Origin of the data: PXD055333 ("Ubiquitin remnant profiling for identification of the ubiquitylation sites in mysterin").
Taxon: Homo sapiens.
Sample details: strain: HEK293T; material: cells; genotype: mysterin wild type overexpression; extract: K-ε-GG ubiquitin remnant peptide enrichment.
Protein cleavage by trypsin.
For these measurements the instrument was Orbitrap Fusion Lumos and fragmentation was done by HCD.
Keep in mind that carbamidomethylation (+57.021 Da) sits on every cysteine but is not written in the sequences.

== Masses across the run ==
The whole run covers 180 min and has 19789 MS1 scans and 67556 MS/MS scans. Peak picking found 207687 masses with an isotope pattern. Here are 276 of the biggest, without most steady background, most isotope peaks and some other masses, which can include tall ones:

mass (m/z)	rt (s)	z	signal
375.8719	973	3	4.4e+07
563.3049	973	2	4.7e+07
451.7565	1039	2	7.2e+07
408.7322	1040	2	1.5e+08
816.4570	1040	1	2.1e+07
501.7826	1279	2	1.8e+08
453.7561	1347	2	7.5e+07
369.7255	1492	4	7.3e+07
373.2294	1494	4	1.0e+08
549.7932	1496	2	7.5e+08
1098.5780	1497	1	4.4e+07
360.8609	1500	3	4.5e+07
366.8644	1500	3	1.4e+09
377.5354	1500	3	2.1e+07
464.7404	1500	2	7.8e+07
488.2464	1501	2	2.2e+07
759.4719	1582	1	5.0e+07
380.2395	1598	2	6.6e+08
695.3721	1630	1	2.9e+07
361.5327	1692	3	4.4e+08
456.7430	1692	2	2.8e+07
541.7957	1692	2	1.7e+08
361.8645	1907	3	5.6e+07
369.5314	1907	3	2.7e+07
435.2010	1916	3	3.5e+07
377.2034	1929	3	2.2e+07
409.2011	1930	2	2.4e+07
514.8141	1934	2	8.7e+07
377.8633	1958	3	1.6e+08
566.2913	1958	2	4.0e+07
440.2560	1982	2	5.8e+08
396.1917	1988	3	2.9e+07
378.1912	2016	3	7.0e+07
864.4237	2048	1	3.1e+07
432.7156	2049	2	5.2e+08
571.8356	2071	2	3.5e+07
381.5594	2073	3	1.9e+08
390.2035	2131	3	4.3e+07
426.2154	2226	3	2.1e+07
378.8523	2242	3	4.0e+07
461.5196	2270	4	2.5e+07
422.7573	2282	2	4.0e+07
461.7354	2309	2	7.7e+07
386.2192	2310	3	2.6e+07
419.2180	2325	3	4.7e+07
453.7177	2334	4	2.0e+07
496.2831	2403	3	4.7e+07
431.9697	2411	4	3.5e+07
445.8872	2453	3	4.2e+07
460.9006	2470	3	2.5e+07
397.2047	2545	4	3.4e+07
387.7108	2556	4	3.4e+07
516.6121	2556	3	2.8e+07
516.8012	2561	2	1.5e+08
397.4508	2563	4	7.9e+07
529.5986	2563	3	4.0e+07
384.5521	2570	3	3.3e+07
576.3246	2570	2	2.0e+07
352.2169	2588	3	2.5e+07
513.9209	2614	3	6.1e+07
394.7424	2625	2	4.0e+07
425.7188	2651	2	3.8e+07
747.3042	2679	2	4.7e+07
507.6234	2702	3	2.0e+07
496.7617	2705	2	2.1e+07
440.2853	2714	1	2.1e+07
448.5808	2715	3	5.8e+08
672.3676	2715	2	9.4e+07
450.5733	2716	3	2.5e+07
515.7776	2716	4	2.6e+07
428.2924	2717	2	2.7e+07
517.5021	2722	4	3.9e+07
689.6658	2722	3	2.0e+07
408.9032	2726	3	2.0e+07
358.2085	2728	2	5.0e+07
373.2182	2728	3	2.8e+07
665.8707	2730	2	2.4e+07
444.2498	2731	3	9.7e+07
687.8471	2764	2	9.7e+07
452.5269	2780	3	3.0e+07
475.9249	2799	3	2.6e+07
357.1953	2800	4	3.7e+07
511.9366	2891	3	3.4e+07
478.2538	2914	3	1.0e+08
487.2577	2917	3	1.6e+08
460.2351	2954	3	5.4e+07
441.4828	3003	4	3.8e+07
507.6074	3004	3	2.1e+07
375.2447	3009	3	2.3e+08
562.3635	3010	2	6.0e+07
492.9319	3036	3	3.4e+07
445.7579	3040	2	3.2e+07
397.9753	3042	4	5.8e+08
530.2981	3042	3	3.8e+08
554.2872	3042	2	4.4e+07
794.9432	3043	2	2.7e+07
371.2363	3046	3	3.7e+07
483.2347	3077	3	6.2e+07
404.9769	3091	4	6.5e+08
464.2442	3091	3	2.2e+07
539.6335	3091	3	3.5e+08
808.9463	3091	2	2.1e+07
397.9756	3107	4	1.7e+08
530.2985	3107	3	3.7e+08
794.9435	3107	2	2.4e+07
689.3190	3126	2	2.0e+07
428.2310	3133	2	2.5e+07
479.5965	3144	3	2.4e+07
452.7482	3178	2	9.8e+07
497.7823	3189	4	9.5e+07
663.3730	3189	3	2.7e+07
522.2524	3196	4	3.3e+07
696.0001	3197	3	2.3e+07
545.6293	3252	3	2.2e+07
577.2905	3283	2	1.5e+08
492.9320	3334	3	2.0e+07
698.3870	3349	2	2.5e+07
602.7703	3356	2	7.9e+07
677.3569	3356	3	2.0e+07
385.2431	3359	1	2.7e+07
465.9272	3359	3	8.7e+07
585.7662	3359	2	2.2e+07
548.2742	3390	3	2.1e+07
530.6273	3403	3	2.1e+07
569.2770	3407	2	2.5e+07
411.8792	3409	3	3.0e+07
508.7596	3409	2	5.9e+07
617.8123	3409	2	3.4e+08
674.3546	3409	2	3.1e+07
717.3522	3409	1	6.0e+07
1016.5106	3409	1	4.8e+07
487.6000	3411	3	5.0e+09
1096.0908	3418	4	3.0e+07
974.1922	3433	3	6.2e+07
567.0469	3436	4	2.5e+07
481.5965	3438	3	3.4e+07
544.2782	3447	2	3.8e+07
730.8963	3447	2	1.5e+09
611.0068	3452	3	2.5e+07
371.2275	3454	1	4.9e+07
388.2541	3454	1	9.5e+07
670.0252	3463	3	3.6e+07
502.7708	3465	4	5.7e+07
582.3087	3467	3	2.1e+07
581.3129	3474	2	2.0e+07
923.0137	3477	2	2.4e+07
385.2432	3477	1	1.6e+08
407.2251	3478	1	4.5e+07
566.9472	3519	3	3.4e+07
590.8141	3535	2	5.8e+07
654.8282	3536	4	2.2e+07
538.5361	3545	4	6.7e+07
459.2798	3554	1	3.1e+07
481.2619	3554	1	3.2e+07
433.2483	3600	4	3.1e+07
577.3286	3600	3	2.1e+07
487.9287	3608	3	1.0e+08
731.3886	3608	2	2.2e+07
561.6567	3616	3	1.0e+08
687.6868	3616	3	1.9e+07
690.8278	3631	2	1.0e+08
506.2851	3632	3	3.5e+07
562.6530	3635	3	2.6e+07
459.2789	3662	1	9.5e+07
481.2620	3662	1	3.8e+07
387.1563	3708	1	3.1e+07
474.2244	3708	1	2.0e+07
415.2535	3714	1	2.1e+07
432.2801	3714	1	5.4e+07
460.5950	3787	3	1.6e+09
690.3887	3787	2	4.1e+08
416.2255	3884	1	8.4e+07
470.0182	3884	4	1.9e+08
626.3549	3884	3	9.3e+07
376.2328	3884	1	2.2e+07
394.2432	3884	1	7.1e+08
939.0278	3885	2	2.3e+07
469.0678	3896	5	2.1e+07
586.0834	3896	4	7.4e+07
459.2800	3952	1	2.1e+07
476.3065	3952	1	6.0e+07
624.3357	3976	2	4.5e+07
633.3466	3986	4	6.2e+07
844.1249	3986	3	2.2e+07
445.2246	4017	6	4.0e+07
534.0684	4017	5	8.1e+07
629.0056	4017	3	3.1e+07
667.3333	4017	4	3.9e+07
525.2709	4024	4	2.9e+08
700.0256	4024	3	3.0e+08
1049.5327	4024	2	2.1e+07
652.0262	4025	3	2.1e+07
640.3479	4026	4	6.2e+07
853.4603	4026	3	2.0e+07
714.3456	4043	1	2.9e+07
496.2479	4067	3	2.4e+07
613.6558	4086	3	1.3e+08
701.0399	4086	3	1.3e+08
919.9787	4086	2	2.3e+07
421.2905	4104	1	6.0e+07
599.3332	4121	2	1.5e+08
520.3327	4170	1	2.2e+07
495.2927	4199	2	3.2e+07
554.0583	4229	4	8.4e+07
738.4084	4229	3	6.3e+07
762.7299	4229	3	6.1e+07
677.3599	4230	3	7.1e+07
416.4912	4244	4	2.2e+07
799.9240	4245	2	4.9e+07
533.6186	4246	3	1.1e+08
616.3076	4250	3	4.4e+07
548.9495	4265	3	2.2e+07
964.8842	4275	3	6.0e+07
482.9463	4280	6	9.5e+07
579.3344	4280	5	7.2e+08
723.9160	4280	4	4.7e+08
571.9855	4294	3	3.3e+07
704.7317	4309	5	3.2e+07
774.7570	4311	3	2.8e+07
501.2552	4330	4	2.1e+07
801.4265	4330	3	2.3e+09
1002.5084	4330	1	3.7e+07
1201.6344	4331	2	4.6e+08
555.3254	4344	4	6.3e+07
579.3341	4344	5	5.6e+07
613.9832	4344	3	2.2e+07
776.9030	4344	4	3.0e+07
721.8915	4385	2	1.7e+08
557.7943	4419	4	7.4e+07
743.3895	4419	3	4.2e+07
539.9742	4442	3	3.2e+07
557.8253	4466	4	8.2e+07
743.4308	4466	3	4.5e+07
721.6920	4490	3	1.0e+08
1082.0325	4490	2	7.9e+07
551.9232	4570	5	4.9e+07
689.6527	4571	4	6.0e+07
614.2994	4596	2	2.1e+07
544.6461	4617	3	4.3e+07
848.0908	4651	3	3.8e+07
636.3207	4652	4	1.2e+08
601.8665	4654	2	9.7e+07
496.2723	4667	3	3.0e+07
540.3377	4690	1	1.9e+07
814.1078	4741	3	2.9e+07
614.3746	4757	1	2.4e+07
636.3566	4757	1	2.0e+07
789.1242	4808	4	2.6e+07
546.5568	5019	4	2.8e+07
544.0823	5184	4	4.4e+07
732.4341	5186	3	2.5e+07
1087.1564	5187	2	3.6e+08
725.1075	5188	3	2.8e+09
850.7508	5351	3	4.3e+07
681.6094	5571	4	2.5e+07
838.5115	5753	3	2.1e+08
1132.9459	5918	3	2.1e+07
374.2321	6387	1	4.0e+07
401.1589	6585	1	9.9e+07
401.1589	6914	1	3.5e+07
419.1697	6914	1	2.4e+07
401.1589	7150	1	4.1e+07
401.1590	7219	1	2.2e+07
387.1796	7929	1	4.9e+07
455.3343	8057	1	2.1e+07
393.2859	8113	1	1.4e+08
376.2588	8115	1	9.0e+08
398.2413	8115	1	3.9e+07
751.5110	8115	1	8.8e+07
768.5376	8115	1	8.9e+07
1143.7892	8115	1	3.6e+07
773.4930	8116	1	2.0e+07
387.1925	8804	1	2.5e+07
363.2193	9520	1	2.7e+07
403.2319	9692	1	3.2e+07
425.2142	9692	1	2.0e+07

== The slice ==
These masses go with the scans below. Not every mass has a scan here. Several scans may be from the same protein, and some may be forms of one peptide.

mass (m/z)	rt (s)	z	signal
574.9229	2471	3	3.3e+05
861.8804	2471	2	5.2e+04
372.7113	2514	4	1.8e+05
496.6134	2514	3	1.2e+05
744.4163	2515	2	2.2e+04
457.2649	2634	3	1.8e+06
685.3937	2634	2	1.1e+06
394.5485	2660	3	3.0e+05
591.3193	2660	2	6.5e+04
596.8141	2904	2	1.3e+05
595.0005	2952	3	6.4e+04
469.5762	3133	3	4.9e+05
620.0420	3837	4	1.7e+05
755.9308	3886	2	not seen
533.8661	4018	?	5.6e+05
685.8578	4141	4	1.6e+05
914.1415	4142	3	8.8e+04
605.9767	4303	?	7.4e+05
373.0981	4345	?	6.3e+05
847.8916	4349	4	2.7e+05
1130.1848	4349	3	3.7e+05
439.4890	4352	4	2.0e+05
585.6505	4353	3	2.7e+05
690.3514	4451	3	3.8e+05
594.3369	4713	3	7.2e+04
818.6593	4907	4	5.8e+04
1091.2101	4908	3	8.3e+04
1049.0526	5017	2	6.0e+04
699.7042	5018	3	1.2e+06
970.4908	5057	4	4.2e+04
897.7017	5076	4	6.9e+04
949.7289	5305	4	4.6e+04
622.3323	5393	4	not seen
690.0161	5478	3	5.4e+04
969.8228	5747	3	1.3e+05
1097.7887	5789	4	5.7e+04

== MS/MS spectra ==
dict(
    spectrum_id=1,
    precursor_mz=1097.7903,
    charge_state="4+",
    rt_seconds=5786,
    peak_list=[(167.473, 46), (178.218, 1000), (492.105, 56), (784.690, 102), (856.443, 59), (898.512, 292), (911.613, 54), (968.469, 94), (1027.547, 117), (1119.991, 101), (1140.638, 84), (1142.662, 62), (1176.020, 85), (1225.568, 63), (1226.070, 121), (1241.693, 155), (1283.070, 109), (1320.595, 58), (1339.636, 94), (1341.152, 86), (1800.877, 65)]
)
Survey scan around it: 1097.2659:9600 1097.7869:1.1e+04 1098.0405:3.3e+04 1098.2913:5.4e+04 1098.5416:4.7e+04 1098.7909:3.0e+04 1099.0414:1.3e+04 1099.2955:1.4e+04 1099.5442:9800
Fragment matches: y7 898.512 | y10 1241.693 | b22 2+ iso1 1226.070 | y8 1027.547 | b23 2+ 1283.070 | b24 2+ 1339.636 | b21 2+ 1176.020 | y9 1140.638 | b22 2+ 1225.568
Top candidate: (+42.01)-MEDGKPVWAPHPTDGFQMGNIVDIGPDSLTIEPLNQK(+114.04)GK
Reliability: 60%
Could also be: none close
From: Unconventional myosin-VI (MYO6, Q9UM54), if the peptide is right

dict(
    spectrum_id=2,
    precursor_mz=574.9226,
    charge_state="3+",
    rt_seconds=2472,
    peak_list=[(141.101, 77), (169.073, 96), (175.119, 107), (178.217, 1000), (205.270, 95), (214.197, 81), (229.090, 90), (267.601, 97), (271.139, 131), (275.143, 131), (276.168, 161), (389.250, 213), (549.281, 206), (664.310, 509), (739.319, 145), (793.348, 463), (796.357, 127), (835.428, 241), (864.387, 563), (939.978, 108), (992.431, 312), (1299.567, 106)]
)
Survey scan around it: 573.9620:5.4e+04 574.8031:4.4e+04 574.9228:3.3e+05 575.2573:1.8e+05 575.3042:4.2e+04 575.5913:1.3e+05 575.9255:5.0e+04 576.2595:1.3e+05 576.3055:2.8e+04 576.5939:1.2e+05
Fragment matches: y7 864.387 | y5 664.310 | y6 793.348 | y8 992.431 | y3 389.250 | y4 549.281 | y2 276.168 | y4 2+ 275.143 | y12 2+ 796.357 | y1 175.119
Top candidate: MNNEK(+114.04)QAEDCITR
Reliability: 99%
Could also be: none close
From: Glutathione S-transferase LANCL1 (LANCL1, O43813)

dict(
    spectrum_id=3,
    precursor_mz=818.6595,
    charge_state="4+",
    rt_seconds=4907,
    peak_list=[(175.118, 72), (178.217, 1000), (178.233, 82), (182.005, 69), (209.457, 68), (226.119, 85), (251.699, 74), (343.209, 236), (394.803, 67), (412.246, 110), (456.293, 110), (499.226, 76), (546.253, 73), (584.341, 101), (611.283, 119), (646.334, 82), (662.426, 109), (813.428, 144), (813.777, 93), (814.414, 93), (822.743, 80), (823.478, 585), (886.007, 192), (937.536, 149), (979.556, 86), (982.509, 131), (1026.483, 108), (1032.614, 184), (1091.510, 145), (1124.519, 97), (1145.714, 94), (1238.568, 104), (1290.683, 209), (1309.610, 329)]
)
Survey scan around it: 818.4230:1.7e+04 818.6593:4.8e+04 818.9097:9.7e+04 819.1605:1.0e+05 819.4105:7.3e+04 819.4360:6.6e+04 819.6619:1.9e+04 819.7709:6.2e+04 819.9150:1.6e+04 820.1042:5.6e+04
Fragment matches: y8 823.478 | b11 1309.610 | y3 343.209 | y12 1290.683 | y9 937.536 | b9 1091.510 | b10-NH3 2+ 611.283 | y4 456.293 | y8 2+ 412.246 | b10 1238.568 | y5 584.341 | precursor-NH3 4+ 814.414 | int PQ 226.119 | b9 2+ 546.253 | y1 175.118
Top candidate: APK(+114.04)SVTDYDFAPFLNNSPQQNPAAQIPAR
Reliability: 90%
Could also be: none close
From: Unconventional myosin-VI (MYO6, Q9UM54)

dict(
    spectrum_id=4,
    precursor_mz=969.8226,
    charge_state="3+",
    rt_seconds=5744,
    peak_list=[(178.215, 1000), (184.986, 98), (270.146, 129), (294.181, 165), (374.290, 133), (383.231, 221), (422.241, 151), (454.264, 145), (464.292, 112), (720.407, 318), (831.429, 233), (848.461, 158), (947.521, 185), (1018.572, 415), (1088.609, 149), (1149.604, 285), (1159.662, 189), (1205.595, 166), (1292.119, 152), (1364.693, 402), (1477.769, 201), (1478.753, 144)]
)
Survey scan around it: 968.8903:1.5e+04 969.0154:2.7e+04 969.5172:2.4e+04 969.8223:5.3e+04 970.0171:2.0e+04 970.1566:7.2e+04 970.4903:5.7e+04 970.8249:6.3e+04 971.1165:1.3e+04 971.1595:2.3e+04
Fragment matches: y9 1018.572 | y12 1364.693 | y6 720.407 | y10 1149.604 | y7-NH3 831.429 | b4 383.231 | y13 1477.769 | y8 947.521 | y2 294.181 | y7 848.461 | y3 422.241 | b5 454.264 | b3 270.146
Top candidate: APTLASLENCMK(+114.04)LSQMAVQGLQQFK
Reliability: 99%
Could also be: none close
From: Translocation protein SEC63 homolog (SEC63, Q9UGP8)

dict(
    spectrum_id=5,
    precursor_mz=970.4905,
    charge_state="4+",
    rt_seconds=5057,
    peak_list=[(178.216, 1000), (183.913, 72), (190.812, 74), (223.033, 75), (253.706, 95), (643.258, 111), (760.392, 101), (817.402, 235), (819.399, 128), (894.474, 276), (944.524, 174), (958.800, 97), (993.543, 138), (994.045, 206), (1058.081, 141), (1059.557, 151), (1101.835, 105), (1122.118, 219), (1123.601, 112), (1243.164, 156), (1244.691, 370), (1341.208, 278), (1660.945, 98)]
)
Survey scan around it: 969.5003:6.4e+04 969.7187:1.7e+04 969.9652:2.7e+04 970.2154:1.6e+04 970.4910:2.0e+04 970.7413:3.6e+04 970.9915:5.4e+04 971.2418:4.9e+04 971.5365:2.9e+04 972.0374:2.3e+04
Fragment matches: y22 2+ 1341.208 | y22 3+ 894.474 | y6 817.402 | y18 2+ 1122.118 | y16 2+ iso1 994.045 | y20 2+ 1243.164 | y17 2+ 1058.081 | y16 2+ 993.543 | b7 819.399 | y5 760.392
Top candidate: GQEEYVLSYEPVNQQEVNYTRPVIILGPMK(+114.04)DR
Reliability: 60%
Could also be: none close
From: Disks large homolog 1 (DLG1, Q12959), if the peptide is right

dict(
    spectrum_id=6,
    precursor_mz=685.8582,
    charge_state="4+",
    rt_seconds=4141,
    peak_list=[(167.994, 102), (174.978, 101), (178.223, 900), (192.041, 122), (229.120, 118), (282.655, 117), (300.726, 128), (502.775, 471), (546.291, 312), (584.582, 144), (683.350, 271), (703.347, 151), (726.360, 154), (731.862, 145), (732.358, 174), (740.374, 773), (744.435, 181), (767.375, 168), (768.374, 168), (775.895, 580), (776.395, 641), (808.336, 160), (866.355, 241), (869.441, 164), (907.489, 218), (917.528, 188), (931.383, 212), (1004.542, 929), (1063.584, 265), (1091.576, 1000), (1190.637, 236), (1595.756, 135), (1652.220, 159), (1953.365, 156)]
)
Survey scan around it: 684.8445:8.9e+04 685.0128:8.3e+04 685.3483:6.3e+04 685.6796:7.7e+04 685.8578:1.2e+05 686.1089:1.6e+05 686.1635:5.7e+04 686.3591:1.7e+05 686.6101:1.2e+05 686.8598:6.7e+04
Fragment matches: y9 1091.576 | y8 1004.542 | b13 2+ 740.374 | b14 2+ iso1 776.395 | b14 2+ 775.895 | y8 2+ 502.775 | y9 2+ 546.291 | b12 2+ 683.350 | b9 1063.584 | y10 1190.637 | y7 907.489 | y6 744.435 | b13-NH3 2+ iso1 732.358 | b14-NH3 2+ 767.375 | b13-NH3 2+ 731.862 | b2 229.120
Top candidate: IDSK(+114.04)LGHVVMGNNAVSPYQQVIEK
Reliability: 90%
Could also be: none close
From: Eukaryotic translation initiation factor 3 subunit E (EIF3E, P60228)

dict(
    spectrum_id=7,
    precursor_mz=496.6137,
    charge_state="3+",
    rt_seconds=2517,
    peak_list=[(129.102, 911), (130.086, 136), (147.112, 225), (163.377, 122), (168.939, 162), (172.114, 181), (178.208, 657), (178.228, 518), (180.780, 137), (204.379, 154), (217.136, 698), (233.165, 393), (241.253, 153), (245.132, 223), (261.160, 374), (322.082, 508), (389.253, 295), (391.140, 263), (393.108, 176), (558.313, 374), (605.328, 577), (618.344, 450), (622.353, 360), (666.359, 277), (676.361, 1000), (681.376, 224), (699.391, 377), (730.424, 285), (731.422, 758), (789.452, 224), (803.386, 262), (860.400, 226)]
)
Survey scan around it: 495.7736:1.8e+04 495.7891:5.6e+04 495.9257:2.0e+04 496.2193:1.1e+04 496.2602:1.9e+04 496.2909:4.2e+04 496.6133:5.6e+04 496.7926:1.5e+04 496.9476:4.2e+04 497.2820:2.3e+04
Fragment matches: y5 676.361 | y1-H2O 129.102 | a2 217.136 | y4 605.328 | b6 699.391 | y9 2+ 558.313 | y10 2+ 622.353 | y2 389.253 | y1 147.112 | b6-H2O 681.376 | y6 789.452 | b2 245.132 | y1-NH3 130.086
Top candidate: MIKPQTLASEK(+114.04)K
Reliability: 99%
Could also be: none close
From: Peroxiredoxin-like 2A (PRXL2A, Q9BRX8)

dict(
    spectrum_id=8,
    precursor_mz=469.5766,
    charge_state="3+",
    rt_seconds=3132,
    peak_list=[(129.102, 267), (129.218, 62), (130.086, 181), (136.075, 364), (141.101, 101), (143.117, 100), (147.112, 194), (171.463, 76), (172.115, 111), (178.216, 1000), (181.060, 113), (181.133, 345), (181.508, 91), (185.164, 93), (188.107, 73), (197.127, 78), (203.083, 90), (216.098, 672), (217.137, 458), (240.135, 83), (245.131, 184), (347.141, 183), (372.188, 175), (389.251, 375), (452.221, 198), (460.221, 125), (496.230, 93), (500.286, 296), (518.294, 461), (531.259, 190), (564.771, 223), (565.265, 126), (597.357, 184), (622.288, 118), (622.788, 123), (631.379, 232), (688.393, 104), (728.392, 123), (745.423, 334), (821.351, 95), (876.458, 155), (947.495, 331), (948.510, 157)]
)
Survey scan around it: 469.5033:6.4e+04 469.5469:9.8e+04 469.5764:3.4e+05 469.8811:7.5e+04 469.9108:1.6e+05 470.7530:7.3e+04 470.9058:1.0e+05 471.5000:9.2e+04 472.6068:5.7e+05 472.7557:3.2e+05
Fragment matches: b2 216.098 | y3 518.294 | int ML-CO 217.137 | y2 389.251 | y5 745.423 | y7 947.495 | y3-H2O 500.286 | y1-H2O 129.102 | y4 631.379 | y1 147.112 | b5 531.259 | int ML 245.131 | b3 347.141 | y1-NH3 130.086 | int EK(+114.04) 372.188 | y6 876.458 | b4 460.221 | b10-NH3 2+ iso1 622.788 | y5-NH3 728.392 | b10-NH3 2+ 622.288 | int AM 203.083 | a2 188.107
Top candidate: SQMLAMNIEK(+114.04)K
Reliability: 99%
Could also be: none close
From: Eukaryotic translation initiation factor 3 subunit E (EIF3E, P60228)

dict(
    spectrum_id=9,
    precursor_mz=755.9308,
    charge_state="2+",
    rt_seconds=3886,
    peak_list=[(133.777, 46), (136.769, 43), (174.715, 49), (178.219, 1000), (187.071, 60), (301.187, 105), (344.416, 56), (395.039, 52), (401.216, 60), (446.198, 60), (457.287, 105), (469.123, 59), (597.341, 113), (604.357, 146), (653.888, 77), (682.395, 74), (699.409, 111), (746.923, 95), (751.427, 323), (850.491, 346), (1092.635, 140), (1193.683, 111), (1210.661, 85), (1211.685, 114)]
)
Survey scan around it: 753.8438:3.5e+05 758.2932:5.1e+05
Fragment matches: y7 850.491 | y6 751.427 | y5 604.357 | y8 1092.635 | y9 2+ 597.341 | y9 1193.683 | y4 457.287 | y3 301.187 | precursor-H2O 2+ 746.923 | b9 1210.661 | y10 2+ 653.888 | y11 2+ 682.395 | b4-H2O 401.216
Top candidate: FGLTK(+114.04)VFFRPGK
Reliability: 99%
Could also be: none close
From: Unconventional myosin-VI (MYO6, Q9UM54)

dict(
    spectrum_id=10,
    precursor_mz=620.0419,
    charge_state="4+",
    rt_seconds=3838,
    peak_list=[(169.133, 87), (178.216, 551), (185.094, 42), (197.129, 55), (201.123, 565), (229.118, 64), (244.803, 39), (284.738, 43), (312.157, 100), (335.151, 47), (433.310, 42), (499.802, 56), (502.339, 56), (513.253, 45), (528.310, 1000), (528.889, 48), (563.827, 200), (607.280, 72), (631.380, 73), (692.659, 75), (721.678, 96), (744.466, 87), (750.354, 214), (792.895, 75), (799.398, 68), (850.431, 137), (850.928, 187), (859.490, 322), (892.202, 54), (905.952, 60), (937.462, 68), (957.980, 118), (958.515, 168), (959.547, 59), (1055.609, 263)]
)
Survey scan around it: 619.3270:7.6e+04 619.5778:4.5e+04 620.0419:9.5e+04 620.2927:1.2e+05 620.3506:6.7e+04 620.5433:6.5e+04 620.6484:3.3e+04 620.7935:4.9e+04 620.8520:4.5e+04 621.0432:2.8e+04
Fragment matches: a2 201.123 | y18 3+ 750.354 | y13 2+ iso1 850.928 | y13 2+ 850.431 | y15 2+ 957.980 | y6 799.398 | b2 229.118 | y14-NH3 2+ 905.952 | y2 335.151
Top candidate: DISSCSQGIK(+114.04)HVDHFGFICR
Reliability: 90%
Could also be: none close
From: TBC1 domain family member 4 (TBC1D4, O60343)

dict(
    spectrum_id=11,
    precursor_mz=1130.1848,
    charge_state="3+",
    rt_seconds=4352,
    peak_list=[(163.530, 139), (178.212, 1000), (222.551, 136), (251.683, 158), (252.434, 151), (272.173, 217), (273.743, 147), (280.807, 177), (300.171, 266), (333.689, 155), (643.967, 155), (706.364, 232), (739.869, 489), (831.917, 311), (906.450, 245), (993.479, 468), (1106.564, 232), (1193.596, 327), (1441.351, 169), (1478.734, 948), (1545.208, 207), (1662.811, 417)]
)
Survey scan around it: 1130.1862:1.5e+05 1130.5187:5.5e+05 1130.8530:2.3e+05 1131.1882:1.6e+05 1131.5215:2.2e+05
Fragment matches: y13 1478.734 | y13 2+ 739.869 | y8 993.479 | y15 1662.811 | y10 1193.596 | y15 2+ 831.917 | b2 300.171 | y7 906.450 | y5 706.364 | y9 1106.564 | a2 272.173 | y28 2+ 1545.208
Top candidate: LWTSASDQQMTEFSNPSPSTSISAEGK(+114.04)TMR
Reliability: 90%
Could also be: none close
From: Nucleoporin NDC1 (NDC1, Q9BTX1)

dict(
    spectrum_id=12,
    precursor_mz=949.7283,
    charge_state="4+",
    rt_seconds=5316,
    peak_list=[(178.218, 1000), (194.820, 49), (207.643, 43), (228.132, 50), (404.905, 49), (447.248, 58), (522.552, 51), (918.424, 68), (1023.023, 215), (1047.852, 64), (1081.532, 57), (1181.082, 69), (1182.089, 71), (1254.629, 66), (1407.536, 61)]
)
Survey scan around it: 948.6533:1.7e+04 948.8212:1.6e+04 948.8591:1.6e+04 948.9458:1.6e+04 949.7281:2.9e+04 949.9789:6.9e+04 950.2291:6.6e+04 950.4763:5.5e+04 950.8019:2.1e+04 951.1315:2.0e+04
Fragment matches: y18 2+ 1023.023 | y21 2+ 1181.082 | y22 2+ 1254.629 | b2 228.132
Top candidate: LNLTNTK(+114.04)QNFFSQTPILQALQHVQASCDEAHK
Reliability: 60%
Could also be: none close
From: Integrator complex subunit 3 (INTS3, Q68E01), if the peptide is right

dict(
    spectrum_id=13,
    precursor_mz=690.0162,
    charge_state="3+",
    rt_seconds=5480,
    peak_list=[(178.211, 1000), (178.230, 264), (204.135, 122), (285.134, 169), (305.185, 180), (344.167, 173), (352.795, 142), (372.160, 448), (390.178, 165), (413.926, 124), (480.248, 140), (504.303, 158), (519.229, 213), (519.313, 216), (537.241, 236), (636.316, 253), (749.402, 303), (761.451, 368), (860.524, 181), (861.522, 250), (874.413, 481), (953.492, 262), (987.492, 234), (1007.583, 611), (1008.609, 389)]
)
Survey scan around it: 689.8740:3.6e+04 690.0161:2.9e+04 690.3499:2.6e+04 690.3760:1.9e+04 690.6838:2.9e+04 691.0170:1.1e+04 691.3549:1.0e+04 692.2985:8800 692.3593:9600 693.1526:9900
Fragment matches: no ion series assigned
Top candidate: unknown

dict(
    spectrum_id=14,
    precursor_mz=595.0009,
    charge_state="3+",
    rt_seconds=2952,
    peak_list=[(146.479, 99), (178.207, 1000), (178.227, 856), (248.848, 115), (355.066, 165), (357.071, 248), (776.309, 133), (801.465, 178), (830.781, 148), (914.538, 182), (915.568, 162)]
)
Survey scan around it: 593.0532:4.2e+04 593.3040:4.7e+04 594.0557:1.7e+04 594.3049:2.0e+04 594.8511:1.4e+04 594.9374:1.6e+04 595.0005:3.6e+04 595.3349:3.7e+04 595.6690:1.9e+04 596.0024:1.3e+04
Fragment matches: y8 914.538 | y7 801.465
Top candidate: K(+114.04)QQQEILAAKPWTK
Reliability: 60%
Could also be: none close
From: COP9 signalosome complex subunit 5 (COPS5, Q92905), if the peptide is right

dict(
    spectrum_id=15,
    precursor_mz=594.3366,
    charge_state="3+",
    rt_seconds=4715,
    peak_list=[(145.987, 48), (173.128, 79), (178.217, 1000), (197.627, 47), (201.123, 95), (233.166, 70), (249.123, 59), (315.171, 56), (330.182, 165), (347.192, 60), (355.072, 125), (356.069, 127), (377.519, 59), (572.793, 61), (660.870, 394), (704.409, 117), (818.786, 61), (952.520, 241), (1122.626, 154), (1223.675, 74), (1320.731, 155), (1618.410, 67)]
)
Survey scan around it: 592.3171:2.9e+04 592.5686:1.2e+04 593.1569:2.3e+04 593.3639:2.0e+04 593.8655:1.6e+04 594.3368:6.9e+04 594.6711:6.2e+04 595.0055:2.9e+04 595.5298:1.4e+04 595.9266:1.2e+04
Fragment matches: y11 2+ 660.870 | y7 952.520 | b3-H2O 330.182 | y11 1320.731 | y9 1122.626 | y5 704.409 | b2 201.123 | a2 173.128 | y10 1223.675 | int TF 249.123
Top candidate: VTFLPTGITFK(+114.04)SVTR
Reliability: 90%
Could also be: none close
From: Junctional adhesion molecule A (F11R, Q9Y624)

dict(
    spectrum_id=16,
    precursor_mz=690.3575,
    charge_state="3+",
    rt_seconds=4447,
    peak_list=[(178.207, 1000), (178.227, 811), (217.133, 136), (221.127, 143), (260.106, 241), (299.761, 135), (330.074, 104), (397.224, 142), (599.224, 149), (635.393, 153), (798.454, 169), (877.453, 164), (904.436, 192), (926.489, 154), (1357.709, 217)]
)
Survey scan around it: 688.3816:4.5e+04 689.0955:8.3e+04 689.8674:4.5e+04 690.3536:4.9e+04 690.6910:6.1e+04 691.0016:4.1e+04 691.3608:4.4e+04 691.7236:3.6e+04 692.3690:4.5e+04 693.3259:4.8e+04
Fragment matches: y11 1357.709 | y6 798.454 | y14 2+ 877.453 | y5 635.393 | a2 217.133
Top candidate: FPAPGK(+114.04)PGNYQYTVFLR
Reliability: 90%
Could also be: none close
From: Translocation protein SEC63 homolog (SEC63, Q9UGP8)

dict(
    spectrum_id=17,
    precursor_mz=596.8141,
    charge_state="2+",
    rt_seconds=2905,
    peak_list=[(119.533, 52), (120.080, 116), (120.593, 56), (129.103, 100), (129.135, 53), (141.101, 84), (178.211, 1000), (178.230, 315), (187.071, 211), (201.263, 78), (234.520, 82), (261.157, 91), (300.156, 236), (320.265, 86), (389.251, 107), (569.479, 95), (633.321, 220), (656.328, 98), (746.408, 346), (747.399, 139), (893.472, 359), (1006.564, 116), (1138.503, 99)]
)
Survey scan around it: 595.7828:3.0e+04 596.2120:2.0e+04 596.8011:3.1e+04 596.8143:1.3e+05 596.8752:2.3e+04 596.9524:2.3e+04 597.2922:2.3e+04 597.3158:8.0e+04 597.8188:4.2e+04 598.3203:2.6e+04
Fragment matches: y6 893.472 | y5 746.408 | b3 300.156 | y4 633.321 | b2 187.071 | y7 1006.564 | imm(F) 120.080 | y2 389.251 | y1-H2O 129.103
Top candidate: GEIFLDEK(+114.04)K
Reliability: 80%
Could also be: GEIFLDEKK(+114.04), probability 20%
From: Peroxiredoxin-like 2A (PRXL2A, Q9BRX8)

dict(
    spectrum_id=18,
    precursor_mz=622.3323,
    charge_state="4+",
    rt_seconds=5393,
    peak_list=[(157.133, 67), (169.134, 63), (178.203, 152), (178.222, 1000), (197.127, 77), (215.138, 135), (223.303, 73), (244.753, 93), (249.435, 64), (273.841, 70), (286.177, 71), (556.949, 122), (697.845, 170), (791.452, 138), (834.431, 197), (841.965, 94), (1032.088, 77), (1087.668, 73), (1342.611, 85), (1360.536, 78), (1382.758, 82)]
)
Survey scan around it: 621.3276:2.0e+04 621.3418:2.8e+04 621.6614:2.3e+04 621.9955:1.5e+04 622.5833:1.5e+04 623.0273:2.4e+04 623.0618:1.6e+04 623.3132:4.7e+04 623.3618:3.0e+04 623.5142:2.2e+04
Fragment matches: no ion series assigned
Top candidate: no confident match

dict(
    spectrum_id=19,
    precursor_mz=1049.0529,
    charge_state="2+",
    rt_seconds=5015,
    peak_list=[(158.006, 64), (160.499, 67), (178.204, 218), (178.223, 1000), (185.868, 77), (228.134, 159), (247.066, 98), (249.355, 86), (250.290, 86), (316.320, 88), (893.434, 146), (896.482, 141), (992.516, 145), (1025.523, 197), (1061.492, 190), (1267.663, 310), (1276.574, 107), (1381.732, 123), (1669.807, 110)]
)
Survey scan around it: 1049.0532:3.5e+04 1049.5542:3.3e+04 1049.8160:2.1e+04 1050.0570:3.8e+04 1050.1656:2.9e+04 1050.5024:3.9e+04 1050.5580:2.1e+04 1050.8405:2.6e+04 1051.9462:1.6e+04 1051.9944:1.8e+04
Fragment matches: y10 1267.663 | y9 1025.523 | b2 228.134 | y17 2+ 992.516 | y8 896.482
Top candidate: LNLGGDFIK(+114.04)ESTATTFLR
Reliability: 90%
Could also be: none close
From: Protein YIPF4 (YIPF4, Q9BSR8)

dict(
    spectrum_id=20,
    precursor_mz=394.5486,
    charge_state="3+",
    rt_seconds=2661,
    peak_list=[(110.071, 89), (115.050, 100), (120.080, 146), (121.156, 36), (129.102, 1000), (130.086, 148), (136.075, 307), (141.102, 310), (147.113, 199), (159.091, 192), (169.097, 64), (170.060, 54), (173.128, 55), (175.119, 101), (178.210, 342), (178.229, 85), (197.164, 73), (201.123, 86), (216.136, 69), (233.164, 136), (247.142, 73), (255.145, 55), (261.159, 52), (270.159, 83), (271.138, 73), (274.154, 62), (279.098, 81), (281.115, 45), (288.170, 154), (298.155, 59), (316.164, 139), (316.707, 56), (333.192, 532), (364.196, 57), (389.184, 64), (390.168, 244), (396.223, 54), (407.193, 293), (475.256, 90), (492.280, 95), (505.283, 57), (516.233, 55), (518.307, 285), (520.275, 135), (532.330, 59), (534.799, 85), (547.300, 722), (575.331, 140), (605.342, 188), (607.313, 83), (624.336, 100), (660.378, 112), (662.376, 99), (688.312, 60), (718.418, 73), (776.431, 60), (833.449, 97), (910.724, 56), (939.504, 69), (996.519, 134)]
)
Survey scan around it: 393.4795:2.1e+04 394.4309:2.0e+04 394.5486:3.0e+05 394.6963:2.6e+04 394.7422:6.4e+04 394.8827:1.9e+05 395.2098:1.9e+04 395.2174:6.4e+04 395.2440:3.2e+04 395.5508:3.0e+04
Fragment matches: y1-H2O 129.102 | y2 333.192 | imm(Y) 136.075 | b3 407.193 | b3-NH3 390.168 | y1 147.113 | imm(W) 159.091 | y3 2+ 288.170 | y1-NH3 130.086 | y3 575.331 | y2-NH3 316.164 | b4 520.275 | a4 492.280 | b5 607.313 | b3-H2O 389.184 | b2-H2O 274.154
Top candidate: KYDLSK(+114.04)WK
Reliability: 99%
Could also be: none close
From: Unconventional myosin-VI (MYO6, Q9UM54)

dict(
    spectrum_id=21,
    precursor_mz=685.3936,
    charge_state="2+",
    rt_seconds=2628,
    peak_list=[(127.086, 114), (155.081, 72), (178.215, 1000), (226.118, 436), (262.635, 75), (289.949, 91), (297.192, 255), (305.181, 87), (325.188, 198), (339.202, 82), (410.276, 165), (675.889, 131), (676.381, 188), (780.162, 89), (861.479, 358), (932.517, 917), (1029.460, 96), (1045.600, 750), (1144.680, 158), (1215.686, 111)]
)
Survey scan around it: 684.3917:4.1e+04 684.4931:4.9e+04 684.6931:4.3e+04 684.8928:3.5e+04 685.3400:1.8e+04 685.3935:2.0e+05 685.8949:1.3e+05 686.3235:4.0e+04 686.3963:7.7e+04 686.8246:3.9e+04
Fragment matches: y9 932.517 | y10 1045.600 | b3 226.118 | y8 861.479 | a4 297.192 | b4 325.188 | precursor-H2O 2+ 676.381 | y11 1144.680 | a2 127.086 | y12 1215.686 | y3 305.181 | b2 155.081
Top candidate: GPAVLATK(+114.04)AAAGTK
Reliability: 85%
Could also be: none close
From: Unconventional myosin-VI (MYO6, Q9UM54)

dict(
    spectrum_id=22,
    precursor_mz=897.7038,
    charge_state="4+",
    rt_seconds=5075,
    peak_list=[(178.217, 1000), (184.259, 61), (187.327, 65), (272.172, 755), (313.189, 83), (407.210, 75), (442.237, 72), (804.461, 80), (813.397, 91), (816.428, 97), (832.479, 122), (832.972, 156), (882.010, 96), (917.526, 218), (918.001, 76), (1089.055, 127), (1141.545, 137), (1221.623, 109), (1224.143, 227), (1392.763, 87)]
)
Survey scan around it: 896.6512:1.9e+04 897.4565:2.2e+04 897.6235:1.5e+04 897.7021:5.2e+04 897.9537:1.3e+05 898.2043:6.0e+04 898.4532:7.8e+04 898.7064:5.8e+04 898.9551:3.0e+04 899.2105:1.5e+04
Fragment matches: y2 272.172 | y21 2+ 1224.143 | y16 2+ 917.526 | b11 1141.545 | y14 2+ 832.479 | y21 3+ 816.428 | y15 2+ 882.010 | b7 813.397 | b3 313.189 | b4 442.237
Top candidate: QAIEELEGAAEPEEEEAVGMPKPLQK(+114.04)VLADPR
Reliability: 50%
Could also be: QAIEELEGAAEPEEEEAVGMPK(+114.04)PLQKVLADPR, probability 40%
From: Rho guanine nucleotide exchange factor 40 (ARHGEF40, Q8TER5)

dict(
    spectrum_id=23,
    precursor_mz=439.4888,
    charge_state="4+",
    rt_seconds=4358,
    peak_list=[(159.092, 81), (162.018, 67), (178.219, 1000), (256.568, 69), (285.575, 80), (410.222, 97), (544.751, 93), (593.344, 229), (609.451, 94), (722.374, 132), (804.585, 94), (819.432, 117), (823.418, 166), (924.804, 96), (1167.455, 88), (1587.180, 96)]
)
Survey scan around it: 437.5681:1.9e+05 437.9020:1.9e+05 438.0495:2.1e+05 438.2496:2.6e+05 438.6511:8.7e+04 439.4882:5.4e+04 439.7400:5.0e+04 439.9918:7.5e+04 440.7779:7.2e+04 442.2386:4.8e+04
Fragment matches: y5 593.344 | b6 823.418 | y6 722.374 | y7 819.432 | y7 2+ 410.222 | imm(W) 159.092
Top candidate: K(+114.04)HGSLWLPEGFTLR
Reliability: 90%
Could also be: none close
From: Neurogenic locus notch homolog protein 2 (NOTCH2, Q04721)

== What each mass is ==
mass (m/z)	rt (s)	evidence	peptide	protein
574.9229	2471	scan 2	MNNEK(+114.04)QAEDCITR	LANCL1
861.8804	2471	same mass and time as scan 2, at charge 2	MNNEK(+114.04)QAEDCITR	LANCL1
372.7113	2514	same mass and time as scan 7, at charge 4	MIKPQTLASEK(+114.04)K	PRXL2A
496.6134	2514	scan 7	MIKPQTLASEK(+114.04)K	PRXL2A
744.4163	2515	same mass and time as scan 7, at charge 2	MIKPQTLASEK(+114.04)K	PRXL2A
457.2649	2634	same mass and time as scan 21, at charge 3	GPAVLATK(+114.04)AAAGTK	MYO6
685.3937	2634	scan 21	GPAVLATK(+114.04)AAAGTK	MYO6
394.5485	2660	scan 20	KYDLSK(+114.04)WK	MYO6
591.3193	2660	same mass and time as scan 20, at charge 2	KYDLSK(+114.04)WK	MYO6
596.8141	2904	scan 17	GEIFLDEK(+114.04)K (site uncertain)	PRXL2A
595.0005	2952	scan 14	K(+114.04)QQQEILAAKPWTK (uncertain)	COPS5, if the peptide is right
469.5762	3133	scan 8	SQMLAMNIEK(+114.04)K	EIF3E
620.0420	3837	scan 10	DISSCSQGIK(+114.04)HVDHFGFICR	TBC1D4
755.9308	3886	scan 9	FGLTK(+114.04)VFFRPGK	MYO6
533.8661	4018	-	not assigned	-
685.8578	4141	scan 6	IDSK(+114.04)LGHVVMGNNAVSPYQQVIEK	EIF3E
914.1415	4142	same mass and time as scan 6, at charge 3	IDSK(+114.04)LGHVVMGNNAVSPYQQVIEK	EIF3E
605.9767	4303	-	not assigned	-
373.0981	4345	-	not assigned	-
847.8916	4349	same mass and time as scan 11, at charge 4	LWTSASDQQMTEFSNPSPSTSISAEGK(+114.04)TMR	NDC1
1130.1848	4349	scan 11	LWTSASDQQMTEFSNPSPSTSISAEGK(+114.04)TMR	NDC1
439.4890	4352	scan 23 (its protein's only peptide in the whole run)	K(+114.04)HGSLWLPEGFTLR	NOTCH2 (rests on one peptide)
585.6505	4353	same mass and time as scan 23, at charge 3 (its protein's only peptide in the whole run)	K(+114.04)HGSLWLPEGFTLR	NOTCH2 (rests on one peptide)
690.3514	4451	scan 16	FPAPGK(+114.04)PGNYQYTVFLR	SEC63
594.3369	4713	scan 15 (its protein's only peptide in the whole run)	VTFLPTGITFK(+114.04)SVTR	F11R (rests on one peptide)
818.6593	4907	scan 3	APK(+114.04)SVTDYDFAPFLNNSPQQNPAAQIPAR	MYO6
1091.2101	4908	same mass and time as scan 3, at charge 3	APK(+114.04)SVTDYDFAPFLNNSPQQNPAAQIPAR	MYO6
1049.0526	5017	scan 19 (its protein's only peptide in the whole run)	LNLGGDFIK(+114.04)ESTATTFLR	YIPF4 (rests on one peptide)
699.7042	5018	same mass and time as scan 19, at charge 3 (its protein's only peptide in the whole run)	LNLGGDFIK(+114.04)ESTATTFLR	YIPF4 (rests on one peptide)
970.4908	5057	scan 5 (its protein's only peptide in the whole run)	GQEEYVLSYEPVNQQEVNYTRPVIILGPMK(+114.04)DR (uncertain)	DLG1, if the peptide is right (rests on one peptide)
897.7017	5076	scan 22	QAIEELEGAAEPEEEEAVGMPKPLQK(+114.04)VLADPR (site uncertain)	ARHGEF40
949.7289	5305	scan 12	LNLTNTK(+114.04)QNFFSQTPILQALQHVQASCDEAHK (uncertain)	INTS3, if the peptide is right
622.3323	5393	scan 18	not assigned	-
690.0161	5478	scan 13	not assigned	-
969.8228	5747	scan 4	APTLASLENCMK(+114.04)LSQMAVQGLQQFK	SEC63
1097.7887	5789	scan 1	(+42.01)-MEDGKPVWAPHPTDGFQMGNIVDIGPDSLTIEPLNQK(+114.04)GK (uncertain)	MYO6, if the peptide is right

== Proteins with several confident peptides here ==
- Scans 3, 9, 20 and 21: 4 peptides of Unconventional myosin-VI (MYO6, Q9UM54). These scans cover residues 751-762, 1069-1090 and 1139-1167 of its 1294 residues. Scan 1 may belong here too.
- Scans 4 and 16: 2 peptides of Translocation protein SEC63 homolog (SEC63, Q9UGP8). These scans cover residues 357-381 and 683-699 of its 760 residues.
- Scans 6 and 8: 2 peptides of Eukaryotic translation initiation factor 3 subunit E (EIF3E, P60228). These scans cover residues 384-407 and 415-425 of its 445 residues.
- Scans 7 and 17: 2 peptides of Peroxiredoxin-like 2A (PRXL2A, Q9BRX8). These scans cover residues 130-138 and 218-229 of its 229 residues.